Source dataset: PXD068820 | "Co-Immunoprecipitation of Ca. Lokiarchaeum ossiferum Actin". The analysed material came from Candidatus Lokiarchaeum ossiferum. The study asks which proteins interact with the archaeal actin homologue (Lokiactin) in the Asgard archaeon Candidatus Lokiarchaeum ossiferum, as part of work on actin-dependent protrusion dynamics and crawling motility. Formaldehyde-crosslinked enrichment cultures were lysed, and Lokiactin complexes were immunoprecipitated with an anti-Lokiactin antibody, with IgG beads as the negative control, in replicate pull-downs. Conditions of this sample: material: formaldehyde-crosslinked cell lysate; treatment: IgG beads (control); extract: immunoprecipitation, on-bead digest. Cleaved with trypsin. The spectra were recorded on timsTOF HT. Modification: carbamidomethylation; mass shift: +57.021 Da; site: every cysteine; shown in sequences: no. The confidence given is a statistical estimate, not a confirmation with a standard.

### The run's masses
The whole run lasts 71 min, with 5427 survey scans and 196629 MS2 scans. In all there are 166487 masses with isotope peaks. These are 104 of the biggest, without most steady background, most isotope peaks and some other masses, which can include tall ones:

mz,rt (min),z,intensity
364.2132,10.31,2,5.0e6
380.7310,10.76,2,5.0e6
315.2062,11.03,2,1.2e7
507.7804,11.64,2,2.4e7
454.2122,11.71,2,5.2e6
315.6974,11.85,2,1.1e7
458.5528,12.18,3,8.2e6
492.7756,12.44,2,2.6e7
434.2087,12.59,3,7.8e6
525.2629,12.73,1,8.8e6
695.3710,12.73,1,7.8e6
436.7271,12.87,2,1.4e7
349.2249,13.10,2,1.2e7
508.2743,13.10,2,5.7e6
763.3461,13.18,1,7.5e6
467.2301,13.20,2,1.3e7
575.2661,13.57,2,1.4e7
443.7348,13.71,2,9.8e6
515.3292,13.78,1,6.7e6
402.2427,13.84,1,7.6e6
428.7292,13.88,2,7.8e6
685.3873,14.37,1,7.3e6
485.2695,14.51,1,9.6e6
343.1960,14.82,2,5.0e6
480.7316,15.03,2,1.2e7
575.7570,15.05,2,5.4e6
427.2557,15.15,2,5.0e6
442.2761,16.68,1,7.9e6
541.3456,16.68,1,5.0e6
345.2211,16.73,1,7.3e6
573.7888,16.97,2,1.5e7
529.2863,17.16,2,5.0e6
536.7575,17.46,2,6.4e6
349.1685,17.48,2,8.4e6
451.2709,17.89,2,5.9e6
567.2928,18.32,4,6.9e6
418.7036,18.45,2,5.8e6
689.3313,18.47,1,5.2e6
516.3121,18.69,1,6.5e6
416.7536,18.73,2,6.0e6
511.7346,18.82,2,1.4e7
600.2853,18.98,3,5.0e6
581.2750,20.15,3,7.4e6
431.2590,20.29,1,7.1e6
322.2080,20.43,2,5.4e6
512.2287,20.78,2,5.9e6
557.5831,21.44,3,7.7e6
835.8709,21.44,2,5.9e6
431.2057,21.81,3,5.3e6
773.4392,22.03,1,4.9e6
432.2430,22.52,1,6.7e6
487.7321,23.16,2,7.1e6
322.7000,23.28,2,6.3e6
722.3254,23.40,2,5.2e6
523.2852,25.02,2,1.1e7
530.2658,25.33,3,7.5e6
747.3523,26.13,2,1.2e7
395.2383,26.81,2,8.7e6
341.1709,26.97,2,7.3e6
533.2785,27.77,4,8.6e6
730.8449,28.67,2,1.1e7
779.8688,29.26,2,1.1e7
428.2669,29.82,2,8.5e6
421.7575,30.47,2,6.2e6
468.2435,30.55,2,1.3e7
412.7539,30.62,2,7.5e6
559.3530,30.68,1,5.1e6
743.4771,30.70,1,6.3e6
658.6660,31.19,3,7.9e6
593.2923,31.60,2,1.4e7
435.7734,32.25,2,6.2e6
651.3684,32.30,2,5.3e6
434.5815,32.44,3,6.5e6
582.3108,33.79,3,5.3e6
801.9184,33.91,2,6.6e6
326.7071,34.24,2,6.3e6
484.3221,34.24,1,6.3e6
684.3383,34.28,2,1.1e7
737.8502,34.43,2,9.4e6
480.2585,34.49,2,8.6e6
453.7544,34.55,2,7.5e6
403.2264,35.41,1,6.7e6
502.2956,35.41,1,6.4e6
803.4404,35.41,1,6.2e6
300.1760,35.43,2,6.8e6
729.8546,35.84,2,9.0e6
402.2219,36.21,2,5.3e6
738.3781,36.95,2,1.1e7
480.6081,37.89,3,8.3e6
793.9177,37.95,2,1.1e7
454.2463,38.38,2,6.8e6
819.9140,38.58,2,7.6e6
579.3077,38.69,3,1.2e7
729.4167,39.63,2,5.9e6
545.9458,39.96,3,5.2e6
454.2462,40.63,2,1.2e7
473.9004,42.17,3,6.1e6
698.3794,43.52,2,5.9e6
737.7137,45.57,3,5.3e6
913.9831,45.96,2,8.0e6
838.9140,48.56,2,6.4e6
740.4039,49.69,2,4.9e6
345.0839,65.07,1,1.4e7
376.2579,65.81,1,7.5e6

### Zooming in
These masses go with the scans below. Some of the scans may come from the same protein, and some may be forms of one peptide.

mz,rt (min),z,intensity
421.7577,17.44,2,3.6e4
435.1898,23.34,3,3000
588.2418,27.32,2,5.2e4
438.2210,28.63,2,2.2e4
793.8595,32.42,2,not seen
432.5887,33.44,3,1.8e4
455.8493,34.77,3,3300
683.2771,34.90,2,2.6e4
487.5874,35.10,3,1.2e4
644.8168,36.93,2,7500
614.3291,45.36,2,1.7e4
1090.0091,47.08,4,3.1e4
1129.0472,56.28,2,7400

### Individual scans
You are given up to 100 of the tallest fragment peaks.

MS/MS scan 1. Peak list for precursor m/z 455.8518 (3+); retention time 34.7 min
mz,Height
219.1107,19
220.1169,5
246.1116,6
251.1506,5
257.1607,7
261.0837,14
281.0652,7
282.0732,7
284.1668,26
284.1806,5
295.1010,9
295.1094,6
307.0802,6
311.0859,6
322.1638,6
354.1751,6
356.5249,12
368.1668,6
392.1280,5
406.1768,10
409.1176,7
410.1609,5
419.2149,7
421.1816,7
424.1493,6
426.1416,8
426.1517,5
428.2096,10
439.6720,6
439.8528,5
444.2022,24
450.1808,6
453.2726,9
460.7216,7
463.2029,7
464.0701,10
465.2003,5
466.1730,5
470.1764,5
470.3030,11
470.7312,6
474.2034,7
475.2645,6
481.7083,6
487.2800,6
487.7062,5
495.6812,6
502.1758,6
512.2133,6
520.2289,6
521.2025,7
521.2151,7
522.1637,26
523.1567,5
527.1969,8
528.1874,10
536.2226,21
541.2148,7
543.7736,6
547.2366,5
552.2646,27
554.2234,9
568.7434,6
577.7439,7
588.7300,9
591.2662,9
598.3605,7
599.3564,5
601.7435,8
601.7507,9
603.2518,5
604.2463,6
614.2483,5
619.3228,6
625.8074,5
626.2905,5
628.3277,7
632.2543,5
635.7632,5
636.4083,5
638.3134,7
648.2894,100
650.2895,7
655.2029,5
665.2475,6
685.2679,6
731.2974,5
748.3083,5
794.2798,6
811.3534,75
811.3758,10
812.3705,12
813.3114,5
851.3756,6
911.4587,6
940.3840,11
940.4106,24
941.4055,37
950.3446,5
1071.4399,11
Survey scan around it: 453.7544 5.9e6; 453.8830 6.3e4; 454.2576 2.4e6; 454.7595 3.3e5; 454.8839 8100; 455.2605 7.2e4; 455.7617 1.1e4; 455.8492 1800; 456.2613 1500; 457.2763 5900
Ranking:
1. YMMEYGFCHK, probability 99%
Peak labels:
y2	284.1668
y3	444.2022
y4	591.2662
y5	648.2894
y6	811.3534
y6++	406.1768
y7	940.4106
y8	1071.4399
y8++	536.2226
y9++	601.7435
b2	295.1094
b3	426.1517
p-NH3+++	450.1808
int(MME)	392.1280
int(YGFC)	528.1874

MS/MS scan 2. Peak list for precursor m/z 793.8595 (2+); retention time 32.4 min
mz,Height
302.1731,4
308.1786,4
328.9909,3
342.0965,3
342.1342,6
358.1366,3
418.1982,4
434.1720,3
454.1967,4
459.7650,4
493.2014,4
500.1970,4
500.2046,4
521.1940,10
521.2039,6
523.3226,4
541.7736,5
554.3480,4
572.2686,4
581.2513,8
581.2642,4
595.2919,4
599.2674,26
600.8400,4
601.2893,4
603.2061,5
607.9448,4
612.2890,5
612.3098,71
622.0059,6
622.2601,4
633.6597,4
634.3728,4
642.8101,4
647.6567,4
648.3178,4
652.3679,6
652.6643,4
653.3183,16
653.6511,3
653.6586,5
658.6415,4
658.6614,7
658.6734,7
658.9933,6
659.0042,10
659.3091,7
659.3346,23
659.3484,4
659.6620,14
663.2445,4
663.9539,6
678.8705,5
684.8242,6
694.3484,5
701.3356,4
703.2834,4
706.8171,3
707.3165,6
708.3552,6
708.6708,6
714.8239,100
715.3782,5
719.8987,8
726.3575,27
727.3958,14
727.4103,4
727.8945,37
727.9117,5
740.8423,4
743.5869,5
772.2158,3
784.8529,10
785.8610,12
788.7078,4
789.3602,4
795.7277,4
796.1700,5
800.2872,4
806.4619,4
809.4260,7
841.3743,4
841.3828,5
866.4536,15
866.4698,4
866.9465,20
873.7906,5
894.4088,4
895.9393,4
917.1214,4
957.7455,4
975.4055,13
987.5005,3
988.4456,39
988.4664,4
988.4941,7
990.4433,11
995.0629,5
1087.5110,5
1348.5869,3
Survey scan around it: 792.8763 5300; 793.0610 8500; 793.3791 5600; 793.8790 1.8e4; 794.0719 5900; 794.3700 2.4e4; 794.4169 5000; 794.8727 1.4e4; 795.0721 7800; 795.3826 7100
Ranking:
1. GTPDEVFDNPPNER, probability 99%
Peak labels:
y3	418.1982
y5	612.3098
y6	726.3575
y7	841.3828
y8	988.4456
y9	1087.5110
y12++	714.8239
b5	500.1970
b6	599.2674
b9	975.4055
y5-NH3	595.2919
y6-H2O	708.3552
b6-H2O	581.2513
p-H2O++	784.8529

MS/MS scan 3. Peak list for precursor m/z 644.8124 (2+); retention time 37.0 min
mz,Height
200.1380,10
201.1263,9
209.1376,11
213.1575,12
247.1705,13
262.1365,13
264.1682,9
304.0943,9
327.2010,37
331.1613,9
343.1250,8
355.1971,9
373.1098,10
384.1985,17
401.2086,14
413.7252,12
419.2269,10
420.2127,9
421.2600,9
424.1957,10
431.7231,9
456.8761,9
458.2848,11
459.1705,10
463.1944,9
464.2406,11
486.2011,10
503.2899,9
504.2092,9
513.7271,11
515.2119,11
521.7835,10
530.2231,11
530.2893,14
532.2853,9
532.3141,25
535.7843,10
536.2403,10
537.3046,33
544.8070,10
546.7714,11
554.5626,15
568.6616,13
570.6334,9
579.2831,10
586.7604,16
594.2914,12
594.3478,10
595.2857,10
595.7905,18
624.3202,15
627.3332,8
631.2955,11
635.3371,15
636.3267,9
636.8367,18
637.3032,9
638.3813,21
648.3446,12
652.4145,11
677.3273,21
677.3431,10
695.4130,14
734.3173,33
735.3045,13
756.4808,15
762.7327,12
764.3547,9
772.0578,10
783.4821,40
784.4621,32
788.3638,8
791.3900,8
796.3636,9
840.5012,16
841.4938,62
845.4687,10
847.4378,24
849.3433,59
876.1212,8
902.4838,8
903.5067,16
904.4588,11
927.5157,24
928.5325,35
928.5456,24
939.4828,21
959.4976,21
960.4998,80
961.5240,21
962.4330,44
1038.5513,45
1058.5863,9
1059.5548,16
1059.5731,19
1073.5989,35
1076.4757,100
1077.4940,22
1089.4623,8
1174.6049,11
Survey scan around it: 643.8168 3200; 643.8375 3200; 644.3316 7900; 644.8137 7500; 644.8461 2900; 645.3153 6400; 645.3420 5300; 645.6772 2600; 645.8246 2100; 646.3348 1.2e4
Ranking:
1. VLNLDDDEIDK, probability 99%
Peak labels:
y2	262.1365
y6	734.3173
y7	849.3433
y8	962.4330
y9	1076.4757
y10++	595.2857
b2	213.1575
b3	327.2010
y9-NH3++	530.2231
y10-NH3++	586.7604
b5-H2O	537.3046
int(LDDD)	459.1705

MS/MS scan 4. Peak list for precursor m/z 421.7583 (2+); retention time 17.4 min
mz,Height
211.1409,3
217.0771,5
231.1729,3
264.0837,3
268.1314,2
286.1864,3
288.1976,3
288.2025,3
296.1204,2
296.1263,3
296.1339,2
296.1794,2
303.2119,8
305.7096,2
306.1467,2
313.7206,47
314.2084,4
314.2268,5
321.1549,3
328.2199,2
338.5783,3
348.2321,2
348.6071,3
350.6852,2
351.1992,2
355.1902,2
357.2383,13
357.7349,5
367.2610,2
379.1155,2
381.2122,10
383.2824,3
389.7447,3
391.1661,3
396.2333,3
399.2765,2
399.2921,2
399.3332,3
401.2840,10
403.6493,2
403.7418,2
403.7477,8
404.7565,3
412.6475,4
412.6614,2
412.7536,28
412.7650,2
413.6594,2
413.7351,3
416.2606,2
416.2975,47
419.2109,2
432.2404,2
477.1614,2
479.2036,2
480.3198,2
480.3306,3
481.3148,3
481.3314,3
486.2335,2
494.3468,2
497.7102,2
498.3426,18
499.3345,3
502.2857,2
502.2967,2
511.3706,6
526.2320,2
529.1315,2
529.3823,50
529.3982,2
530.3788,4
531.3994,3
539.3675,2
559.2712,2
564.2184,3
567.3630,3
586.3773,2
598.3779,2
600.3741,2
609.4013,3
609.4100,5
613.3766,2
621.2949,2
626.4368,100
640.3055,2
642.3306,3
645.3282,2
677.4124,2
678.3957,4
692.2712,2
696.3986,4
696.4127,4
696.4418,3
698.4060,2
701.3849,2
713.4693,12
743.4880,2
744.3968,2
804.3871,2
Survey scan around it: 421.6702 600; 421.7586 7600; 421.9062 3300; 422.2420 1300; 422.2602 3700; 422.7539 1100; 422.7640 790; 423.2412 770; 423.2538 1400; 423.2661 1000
Ranking:
1. ESPILRK, probability 99%
Peak labels:
y2	303.2119
y3	416.2975
y4	529.3823
y5	626.4368
y5++	313.7206
y6	713.4693
y6++	357.2383
b6	696.3986
y2-NH3	286.1864
y3-NH3	399.2765
y4-H2O	511.3706
y5-NH3	609.4100
y6-NH3	696.4418
y6-H2O++	348.2321
b3-H2O	296.1263
b6-H2O	678.3957
p-H2O++	412.7536
int(PILR)	480.3306

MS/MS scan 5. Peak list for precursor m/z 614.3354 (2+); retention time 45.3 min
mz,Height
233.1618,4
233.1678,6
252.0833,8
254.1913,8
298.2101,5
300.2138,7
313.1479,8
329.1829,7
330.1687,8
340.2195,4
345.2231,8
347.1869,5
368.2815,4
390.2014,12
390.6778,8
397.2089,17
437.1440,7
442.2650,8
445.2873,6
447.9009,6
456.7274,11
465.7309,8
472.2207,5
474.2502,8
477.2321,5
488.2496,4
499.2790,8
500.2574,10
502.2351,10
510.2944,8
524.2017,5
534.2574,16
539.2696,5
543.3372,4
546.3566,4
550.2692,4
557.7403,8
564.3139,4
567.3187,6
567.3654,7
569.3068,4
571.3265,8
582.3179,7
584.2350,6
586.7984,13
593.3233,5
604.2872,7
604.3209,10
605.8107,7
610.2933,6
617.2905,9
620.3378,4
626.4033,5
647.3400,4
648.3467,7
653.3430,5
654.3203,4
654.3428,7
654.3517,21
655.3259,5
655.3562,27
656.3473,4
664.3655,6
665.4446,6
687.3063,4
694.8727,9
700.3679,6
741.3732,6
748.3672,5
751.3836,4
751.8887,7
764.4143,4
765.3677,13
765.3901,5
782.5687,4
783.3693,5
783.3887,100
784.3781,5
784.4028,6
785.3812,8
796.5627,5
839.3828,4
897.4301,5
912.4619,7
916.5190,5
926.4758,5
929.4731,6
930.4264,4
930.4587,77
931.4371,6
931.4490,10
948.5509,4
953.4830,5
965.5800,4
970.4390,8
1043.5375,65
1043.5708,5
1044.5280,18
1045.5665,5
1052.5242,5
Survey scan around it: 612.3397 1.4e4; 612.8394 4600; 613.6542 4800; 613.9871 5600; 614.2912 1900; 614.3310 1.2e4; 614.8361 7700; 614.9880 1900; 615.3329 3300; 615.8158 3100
Ranking:
1. AILFESGIYSK, probability 99%
Peak labels:
y3	397.2089
y4	510.2944
y5	567.3187
y6	654.3428
y7	783.3887
y8	930.4587
y8++	465.7309
y9	1043.5375
b3	298.2101
b4	445.2873
y7-H2O	765.3677
y8-H2O	912.4619
y8-H2O++	456.7274
b7-H2O	700.3679
p-NH3++	605.8107
int(LFE)	390.2014
int(LFES)	477.2321

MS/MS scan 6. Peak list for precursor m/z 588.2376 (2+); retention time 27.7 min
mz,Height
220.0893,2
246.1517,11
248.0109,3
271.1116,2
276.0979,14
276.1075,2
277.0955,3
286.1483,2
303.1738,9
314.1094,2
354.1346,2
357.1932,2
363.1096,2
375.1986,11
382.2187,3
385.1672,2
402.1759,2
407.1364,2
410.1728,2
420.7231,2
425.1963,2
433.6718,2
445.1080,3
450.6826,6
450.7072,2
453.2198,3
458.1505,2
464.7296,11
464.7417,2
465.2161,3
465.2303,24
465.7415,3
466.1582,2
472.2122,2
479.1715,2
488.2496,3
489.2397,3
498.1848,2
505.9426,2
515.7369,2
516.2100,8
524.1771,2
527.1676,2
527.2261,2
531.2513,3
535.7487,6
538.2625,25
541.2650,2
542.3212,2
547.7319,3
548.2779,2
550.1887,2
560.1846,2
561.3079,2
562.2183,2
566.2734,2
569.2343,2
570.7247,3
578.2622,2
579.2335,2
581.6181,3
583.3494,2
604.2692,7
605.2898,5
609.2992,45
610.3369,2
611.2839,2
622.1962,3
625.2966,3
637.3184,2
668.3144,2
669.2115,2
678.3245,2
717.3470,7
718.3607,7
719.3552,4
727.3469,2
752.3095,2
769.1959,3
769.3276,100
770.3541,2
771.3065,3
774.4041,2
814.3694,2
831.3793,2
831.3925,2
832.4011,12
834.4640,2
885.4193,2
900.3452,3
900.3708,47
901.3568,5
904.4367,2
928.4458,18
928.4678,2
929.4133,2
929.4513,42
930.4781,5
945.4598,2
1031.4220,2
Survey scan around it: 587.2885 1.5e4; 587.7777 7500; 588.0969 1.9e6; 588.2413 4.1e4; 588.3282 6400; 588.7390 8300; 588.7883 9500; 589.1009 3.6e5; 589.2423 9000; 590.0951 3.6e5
Ranking:
1. SGMMCAYEAR, probability 99%
Peak labels:
y2	246.1517
y3	375.1986
y4	538.2625
y5	609.2992
y6	769.3276
y6++	385.1672
y7	900.3708
y7++	450.6826
y8	1031.4220
y8++	516.2100
b3	276.0979
b4	407.1364
y3-H2O	357.1932
y6-NH3	752.3095
p-H2O++	579.2335
int(CAYE)	524.1771

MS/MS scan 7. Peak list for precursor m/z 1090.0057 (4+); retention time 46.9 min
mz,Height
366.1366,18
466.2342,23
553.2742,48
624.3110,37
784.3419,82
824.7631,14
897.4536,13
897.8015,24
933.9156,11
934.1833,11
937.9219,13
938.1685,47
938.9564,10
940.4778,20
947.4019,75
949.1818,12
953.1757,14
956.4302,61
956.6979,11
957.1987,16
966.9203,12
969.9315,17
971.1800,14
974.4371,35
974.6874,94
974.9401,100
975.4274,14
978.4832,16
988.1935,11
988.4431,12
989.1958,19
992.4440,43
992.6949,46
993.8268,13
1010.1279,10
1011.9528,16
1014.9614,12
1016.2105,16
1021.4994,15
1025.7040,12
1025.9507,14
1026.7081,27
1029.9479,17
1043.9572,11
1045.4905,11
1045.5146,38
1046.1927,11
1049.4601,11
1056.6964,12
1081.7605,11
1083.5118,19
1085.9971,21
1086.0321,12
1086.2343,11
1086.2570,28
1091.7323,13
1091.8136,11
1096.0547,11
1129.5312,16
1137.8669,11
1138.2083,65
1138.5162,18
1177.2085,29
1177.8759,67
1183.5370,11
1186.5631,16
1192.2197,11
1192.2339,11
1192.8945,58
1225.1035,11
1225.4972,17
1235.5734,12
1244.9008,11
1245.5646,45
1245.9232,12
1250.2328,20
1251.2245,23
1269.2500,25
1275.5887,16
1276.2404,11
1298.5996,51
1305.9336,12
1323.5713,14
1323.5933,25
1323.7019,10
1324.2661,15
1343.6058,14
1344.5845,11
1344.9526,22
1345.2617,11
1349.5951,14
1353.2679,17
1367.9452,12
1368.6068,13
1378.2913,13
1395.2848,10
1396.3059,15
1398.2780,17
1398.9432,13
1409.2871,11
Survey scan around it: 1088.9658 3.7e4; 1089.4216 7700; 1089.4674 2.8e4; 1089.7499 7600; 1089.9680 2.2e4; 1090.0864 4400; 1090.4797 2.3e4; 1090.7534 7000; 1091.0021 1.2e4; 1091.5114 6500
Ranking: none found

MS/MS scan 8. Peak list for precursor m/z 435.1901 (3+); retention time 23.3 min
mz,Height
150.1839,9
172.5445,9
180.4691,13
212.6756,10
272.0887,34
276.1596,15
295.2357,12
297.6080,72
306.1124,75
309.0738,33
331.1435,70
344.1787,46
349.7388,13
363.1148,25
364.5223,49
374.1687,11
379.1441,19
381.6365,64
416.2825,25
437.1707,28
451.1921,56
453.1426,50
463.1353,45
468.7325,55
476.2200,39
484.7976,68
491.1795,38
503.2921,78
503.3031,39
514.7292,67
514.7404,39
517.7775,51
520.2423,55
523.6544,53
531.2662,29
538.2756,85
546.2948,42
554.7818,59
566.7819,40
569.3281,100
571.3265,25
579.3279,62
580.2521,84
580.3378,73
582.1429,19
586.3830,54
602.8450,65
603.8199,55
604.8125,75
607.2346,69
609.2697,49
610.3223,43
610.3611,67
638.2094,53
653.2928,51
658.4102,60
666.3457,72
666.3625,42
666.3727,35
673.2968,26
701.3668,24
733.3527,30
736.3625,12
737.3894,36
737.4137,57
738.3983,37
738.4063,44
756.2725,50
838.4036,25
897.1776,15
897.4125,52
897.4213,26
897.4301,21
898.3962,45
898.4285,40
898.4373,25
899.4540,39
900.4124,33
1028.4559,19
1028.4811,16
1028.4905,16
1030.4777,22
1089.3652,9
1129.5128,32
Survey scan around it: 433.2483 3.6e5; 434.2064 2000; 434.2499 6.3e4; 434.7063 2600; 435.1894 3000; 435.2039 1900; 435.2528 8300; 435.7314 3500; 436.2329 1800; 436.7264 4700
Compared with scan 6, this peptide measures about 128.09 Da heavier. Moved by the same mass: scan 6's y3 to 503.2921 (y4 here), y4 to 666.3625 (y5 here), y5 to 737.3894 (y6 here), y6 to 897.4213 (y7 here), y7 to 1028.4559 (y8 here).
Ranking:
1. SGMMCAYEARK, probability 90%
Peak labels:
y4	503.2921
y5	666.3625
y6	737.3894
y7	897.4213
y8	1028.4559
y8++	514.7404
y9++	580.2521
b6	638.2094

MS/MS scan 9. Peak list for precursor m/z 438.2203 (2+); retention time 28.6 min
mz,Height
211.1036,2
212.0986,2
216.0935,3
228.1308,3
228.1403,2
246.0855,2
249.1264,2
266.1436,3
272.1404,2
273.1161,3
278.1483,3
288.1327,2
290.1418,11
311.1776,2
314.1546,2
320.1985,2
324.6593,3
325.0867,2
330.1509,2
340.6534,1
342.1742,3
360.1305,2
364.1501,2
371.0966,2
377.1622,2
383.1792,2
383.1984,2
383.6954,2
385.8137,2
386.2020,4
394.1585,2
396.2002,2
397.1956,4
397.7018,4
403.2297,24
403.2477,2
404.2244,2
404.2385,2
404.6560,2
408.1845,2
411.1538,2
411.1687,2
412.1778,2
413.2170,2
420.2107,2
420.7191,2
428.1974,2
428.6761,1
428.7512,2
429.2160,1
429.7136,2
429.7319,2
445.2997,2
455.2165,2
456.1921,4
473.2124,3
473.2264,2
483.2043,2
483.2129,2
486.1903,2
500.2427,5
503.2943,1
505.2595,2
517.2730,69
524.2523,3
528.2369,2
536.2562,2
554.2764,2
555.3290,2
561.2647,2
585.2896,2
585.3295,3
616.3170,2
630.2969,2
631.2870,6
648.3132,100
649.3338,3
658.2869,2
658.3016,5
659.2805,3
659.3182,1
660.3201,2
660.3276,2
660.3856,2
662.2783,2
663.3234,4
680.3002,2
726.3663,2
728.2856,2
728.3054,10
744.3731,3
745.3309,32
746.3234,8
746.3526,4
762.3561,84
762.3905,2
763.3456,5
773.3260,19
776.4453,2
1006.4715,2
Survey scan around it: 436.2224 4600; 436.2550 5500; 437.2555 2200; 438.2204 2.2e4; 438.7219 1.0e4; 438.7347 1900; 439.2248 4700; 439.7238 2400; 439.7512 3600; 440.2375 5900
Ranking:
1. LNMNIDR, probability 99%
Peak labels:
y2	290.1418
y3	403.2297
y4	517.2730
y5	648.3132
y5++	324.6593
y6	762.3561
b2	228.1308
b4	473.2124
y2-NH3	273.1161
y3-NH3	386.2020
y4-NH3	500.2427
y5-H2O	630.2969
y5-NH3	631.2870
y6-NH3	745.3309
b2-NH3	211.1036
b4-NH3	456.1921
p-H2O++	429.2160
p-NH3++	429.7136
int(NMN)	360.1305

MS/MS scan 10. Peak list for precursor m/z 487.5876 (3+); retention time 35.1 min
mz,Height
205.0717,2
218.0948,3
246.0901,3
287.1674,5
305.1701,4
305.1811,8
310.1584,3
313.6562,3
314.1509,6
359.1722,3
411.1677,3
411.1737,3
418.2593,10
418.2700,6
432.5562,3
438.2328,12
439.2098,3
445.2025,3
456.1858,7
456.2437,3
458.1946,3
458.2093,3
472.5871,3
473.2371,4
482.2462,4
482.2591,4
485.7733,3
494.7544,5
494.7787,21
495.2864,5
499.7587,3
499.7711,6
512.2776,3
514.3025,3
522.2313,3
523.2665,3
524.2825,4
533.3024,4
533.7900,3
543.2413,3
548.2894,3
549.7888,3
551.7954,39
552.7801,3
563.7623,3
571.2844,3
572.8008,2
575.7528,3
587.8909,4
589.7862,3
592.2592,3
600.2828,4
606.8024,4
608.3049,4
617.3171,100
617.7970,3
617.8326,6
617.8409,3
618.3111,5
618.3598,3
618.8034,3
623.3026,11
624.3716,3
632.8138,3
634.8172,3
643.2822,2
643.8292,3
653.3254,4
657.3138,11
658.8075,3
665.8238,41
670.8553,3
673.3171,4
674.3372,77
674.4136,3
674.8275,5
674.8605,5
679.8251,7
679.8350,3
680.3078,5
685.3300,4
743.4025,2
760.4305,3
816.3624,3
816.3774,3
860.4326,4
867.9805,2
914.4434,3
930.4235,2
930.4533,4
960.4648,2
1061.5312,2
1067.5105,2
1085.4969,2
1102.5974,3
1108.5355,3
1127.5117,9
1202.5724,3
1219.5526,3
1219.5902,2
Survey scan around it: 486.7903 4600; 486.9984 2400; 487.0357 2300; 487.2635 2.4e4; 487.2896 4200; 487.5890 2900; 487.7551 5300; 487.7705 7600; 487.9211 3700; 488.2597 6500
Ranking:
1. LNMNIDRADITGK, probability 99%
Peak labels:
y3	305.1811
y4	418.2700
y5	533.3024
y7	760.4305
y8++	438.2328
y9++	494.7787
y10	1102.5974
y10++	551.7954
y11++	617.3171
y12++	674.3372
b3	359.1722
y3-H2O	287.1674
y7-NH3	743.4025
y9-H2O++	485.7733
y11-H2O++	608.3049
y12-NH3++	665.8238
b4-NH3	456.1858
int(NM-CO)	218.0948
int(NM)	246.0901

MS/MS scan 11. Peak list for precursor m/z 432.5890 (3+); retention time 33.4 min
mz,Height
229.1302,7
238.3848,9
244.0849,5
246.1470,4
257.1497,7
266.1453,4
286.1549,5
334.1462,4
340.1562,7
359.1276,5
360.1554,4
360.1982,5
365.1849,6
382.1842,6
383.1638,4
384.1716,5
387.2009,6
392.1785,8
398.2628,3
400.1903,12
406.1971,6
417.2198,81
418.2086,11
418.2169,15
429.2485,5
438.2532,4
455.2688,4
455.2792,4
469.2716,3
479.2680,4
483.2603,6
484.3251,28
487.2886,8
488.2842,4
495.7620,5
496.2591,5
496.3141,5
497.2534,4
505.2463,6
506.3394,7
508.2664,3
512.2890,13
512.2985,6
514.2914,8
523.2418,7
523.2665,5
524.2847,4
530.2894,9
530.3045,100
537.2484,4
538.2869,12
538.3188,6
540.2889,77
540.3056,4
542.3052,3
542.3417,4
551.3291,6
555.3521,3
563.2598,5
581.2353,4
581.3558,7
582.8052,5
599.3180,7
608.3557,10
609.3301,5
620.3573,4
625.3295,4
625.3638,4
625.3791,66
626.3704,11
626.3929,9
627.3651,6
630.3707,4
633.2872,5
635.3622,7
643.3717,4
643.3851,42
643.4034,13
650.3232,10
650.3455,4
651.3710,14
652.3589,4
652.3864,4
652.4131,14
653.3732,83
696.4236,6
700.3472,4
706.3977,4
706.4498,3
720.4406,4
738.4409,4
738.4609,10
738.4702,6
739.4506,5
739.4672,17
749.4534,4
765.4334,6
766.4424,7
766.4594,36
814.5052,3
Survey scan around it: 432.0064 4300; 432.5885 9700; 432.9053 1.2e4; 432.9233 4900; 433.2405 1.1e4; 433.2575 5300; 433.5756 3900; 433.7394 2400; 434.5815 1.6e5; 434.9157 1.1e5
Ranking:
1. RAGPTGLILGNAR, probability 99%
Peak labels:
y3	360.1982
y4	417.2198
y5	530.3045
y6	643.3851
b6	540.2889
b7	653.3732
b8	766.4594
y2-NH3	229.1302
y4-NH3	400.1903
y7-NH3	739.4506
b6-NH3	523.2665
b7-H2O	635.3622
a7	625.3791
a8	738.4609

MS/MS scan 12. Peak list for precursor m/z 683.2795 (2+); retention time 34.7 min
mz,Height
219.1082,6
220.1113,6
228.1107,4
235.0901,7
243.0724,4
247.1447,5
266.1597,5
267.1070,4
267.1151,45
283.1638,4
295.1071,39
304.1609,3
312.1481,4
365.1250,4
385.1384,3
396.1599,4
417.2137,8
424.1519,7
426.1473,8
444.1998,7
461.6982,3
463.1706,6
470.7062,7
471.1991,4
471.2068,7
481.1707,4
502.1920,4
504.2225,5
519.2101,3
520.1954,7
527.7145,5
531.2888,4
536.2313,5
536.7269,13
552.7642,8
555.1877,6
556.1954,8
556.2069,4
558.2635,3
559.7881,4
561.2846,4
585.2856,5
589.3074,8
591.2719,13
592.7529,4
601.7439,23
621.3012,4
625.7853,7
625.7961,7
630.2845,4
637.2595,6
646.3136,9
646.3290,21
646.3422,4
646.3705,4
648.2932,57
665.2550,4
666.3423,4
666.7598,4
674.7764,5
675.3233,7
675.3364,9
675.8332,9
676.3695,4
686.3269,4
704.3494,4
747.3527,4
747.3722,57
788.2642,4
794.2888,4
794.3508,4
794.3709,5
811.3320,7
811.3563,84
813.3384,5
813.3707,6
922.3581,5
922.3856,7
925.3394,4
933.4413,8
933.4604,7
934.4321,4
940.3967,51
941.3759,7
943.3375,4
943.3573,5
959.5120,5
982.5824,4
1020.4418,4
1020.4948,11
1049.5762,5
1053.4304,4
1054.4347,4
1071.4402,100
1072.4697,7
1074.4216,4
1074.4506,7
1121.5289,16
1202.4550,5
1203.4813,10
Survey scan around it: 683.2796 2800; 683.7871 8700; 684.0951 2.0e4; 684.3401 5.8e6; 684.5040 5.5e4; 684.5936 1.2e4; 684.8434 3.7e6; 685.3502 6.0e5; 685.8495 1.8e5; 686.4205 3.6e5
Same neutral mass as scan 1, at another charge and at about the same time. The peaks in common include scan 1's y3, y4, y5, y6, y7, y8, y8++ and y9++.
Ranking:
1. YMMEYGFCHK, probability 99%
Peak labels:
y3	444.1998
y4	591.2719
y5	648.2932
y6	811.3563
y7	940.3967
y7++	470.7062
y8	1071.4402
y8++	536.2313
y9++	601.7439
b2	295.1071
b3	426.1473
b4	555.1877
b7	922.3581
y2-H2O	266.1597
y7-H2O	922.3856
y7-H2O++	461.6982
y8-H2O	1053.4304
y8-NH3++	527.7145
a2	267.1151
int(MEY)	424.1519
y7++ isotope	471.2068
y8-H2O isotope	1054.4347

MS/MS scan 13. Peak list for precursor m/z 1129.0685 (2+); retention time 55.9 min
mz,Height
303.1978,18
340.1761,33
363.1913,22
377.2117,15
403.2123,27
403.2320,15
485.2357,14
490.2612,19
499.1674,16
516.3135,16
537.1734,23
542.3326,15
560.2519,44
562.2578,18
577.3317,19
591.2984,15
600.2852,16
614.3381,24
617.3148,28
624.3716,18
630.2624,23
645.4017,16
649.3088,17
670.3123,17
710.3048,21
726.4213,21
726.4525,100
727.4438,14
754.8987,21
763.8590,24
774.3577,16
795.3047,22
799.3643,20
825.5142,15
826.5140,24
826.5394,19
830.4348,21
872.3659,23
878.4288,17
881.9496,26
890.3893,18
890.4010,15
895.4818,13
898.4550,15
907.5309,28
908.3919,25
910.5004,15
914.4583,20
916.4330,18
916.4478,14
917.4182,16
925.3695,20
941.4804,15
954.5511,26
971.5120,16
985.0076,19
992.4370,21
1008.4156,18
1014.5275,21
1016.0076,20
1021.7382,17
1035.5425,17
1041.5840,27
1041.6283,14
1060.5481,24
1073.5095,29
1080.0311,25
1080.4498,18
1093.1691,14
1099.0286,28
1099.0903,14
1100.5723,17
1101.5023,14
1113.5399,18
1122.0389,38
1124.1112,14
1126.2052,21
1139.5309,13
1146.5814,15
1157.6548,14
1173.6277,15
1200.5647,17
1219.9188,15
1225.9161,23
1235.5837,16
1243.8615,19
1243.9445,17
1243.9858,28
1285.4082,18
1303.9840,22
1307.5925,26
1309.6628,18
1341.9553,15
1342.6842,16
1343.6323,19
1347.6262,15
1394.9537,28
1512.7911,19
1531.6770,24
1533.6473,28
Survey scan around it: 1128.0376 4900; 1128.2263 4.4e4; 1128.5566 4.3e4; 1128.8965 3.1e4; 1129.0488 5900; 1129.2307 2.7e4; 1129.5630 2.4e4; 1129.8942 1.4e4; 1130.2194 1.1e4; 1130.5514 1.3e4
Ranking:
1. TSEELNQIADDSEVPLLEVR, probability 90%
Peak labels:
y3	403.2320
y4	516.3135
y6	726.4525
y7	825.5142
y8	954.5511
y9	1041.5840
y12	1342.6842
b5	560.2519
b10	1101.5023
b14	1531.6770
a10	1073.5095

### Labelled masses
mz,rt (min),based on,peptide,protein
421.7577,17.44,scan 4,ESPILRK,"L-erythro-3,5-diaminohexanoate dehydrogenase N-terminal domain-containing protein (A0ABY6HUP6)"
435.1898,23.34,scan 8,SGMMCAYEARK,"L-erythro-3,5-diaminohexanoate dehydrogenase N-terminal domain-containing protein (A0ABY6HUP6)"
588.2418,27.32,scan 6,SGMMCAYEAR,"L-erythro-3,5-diaminohexanoate dehydrogenase N-terminal domain-containing protein (A0ABY6HUP6)"
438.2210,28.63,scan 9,LNMNIDR,"L-erythro-3,5-diaminohexanoate dehydrogenase N-terminal domain-containing protein (A0ABY6HUP6)"
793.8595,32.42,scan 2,GTPDEVFDNPPNER,Trehalose/maltose import ATP-binding protein MalK (A0ABY6HUG6)
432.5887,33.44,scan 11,RAGPTGLILGNAR,"L-erythro-3,5-diaminohexanoate dehydrogenase N-terminal domain-containing protein (A0ABY6HUP6)"
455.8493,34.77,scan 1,YMMEYGFCHK,"L-erythro-3,5-diaminohexanoate dehydrogenase N-terminal domain-containing protein (A0ABY6HUP6)"
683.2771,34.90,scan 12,YMMEYGFCHK,"L-erythro-3,5-diaminohexanoate dehydrogenase N-terminal domain-containing protein (A0ABY6HUP6)"
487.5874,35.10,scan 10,LNMNIDRADITGK,"L-erythro-3,5-diaminohexanoate dehydrogenase N-terminal domain-containing protein (A0ABY6HUP6)"
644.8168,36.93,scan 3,VLNLDDDEIDK,Trehalose/maltose import ATP-binding protein MalK (A0ABY6HUG6)
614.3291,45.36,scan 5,AILFESGIYSK,"L-erythro-3,5-diaminohexanoate dehydrogenase N-terminal domain-containing protein (A0ABY6HUP6)"
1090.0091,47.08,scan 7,unlabelled,-
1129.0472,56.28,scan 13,TSEELNQIADDSEVPLLEVR,Trehalose/maltose import ATP-binding protein MalK (A0ABY6HUG6)

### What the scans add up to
- Scans 1, 4, 5, 6, 8, 9, 10, 11 and 12: 8 peptides of L-erythro-3,5-diaminohexanoate dehydrogenase N-terminal domain-containing protein (NEF87_002591, A0ABY6HUP6). These scans cover residues 133-156, 198-221, 228-237 and 333-339 of its 346 residues.
- Scans 2, 3 and 13: 3 peptides of Trehalose/maltose import ATP-binding protein MalK (NEF87_002474, A0ABY6HUG6). These scans cover residues 2-21, 123-133 and 237-250 of its 262 residues.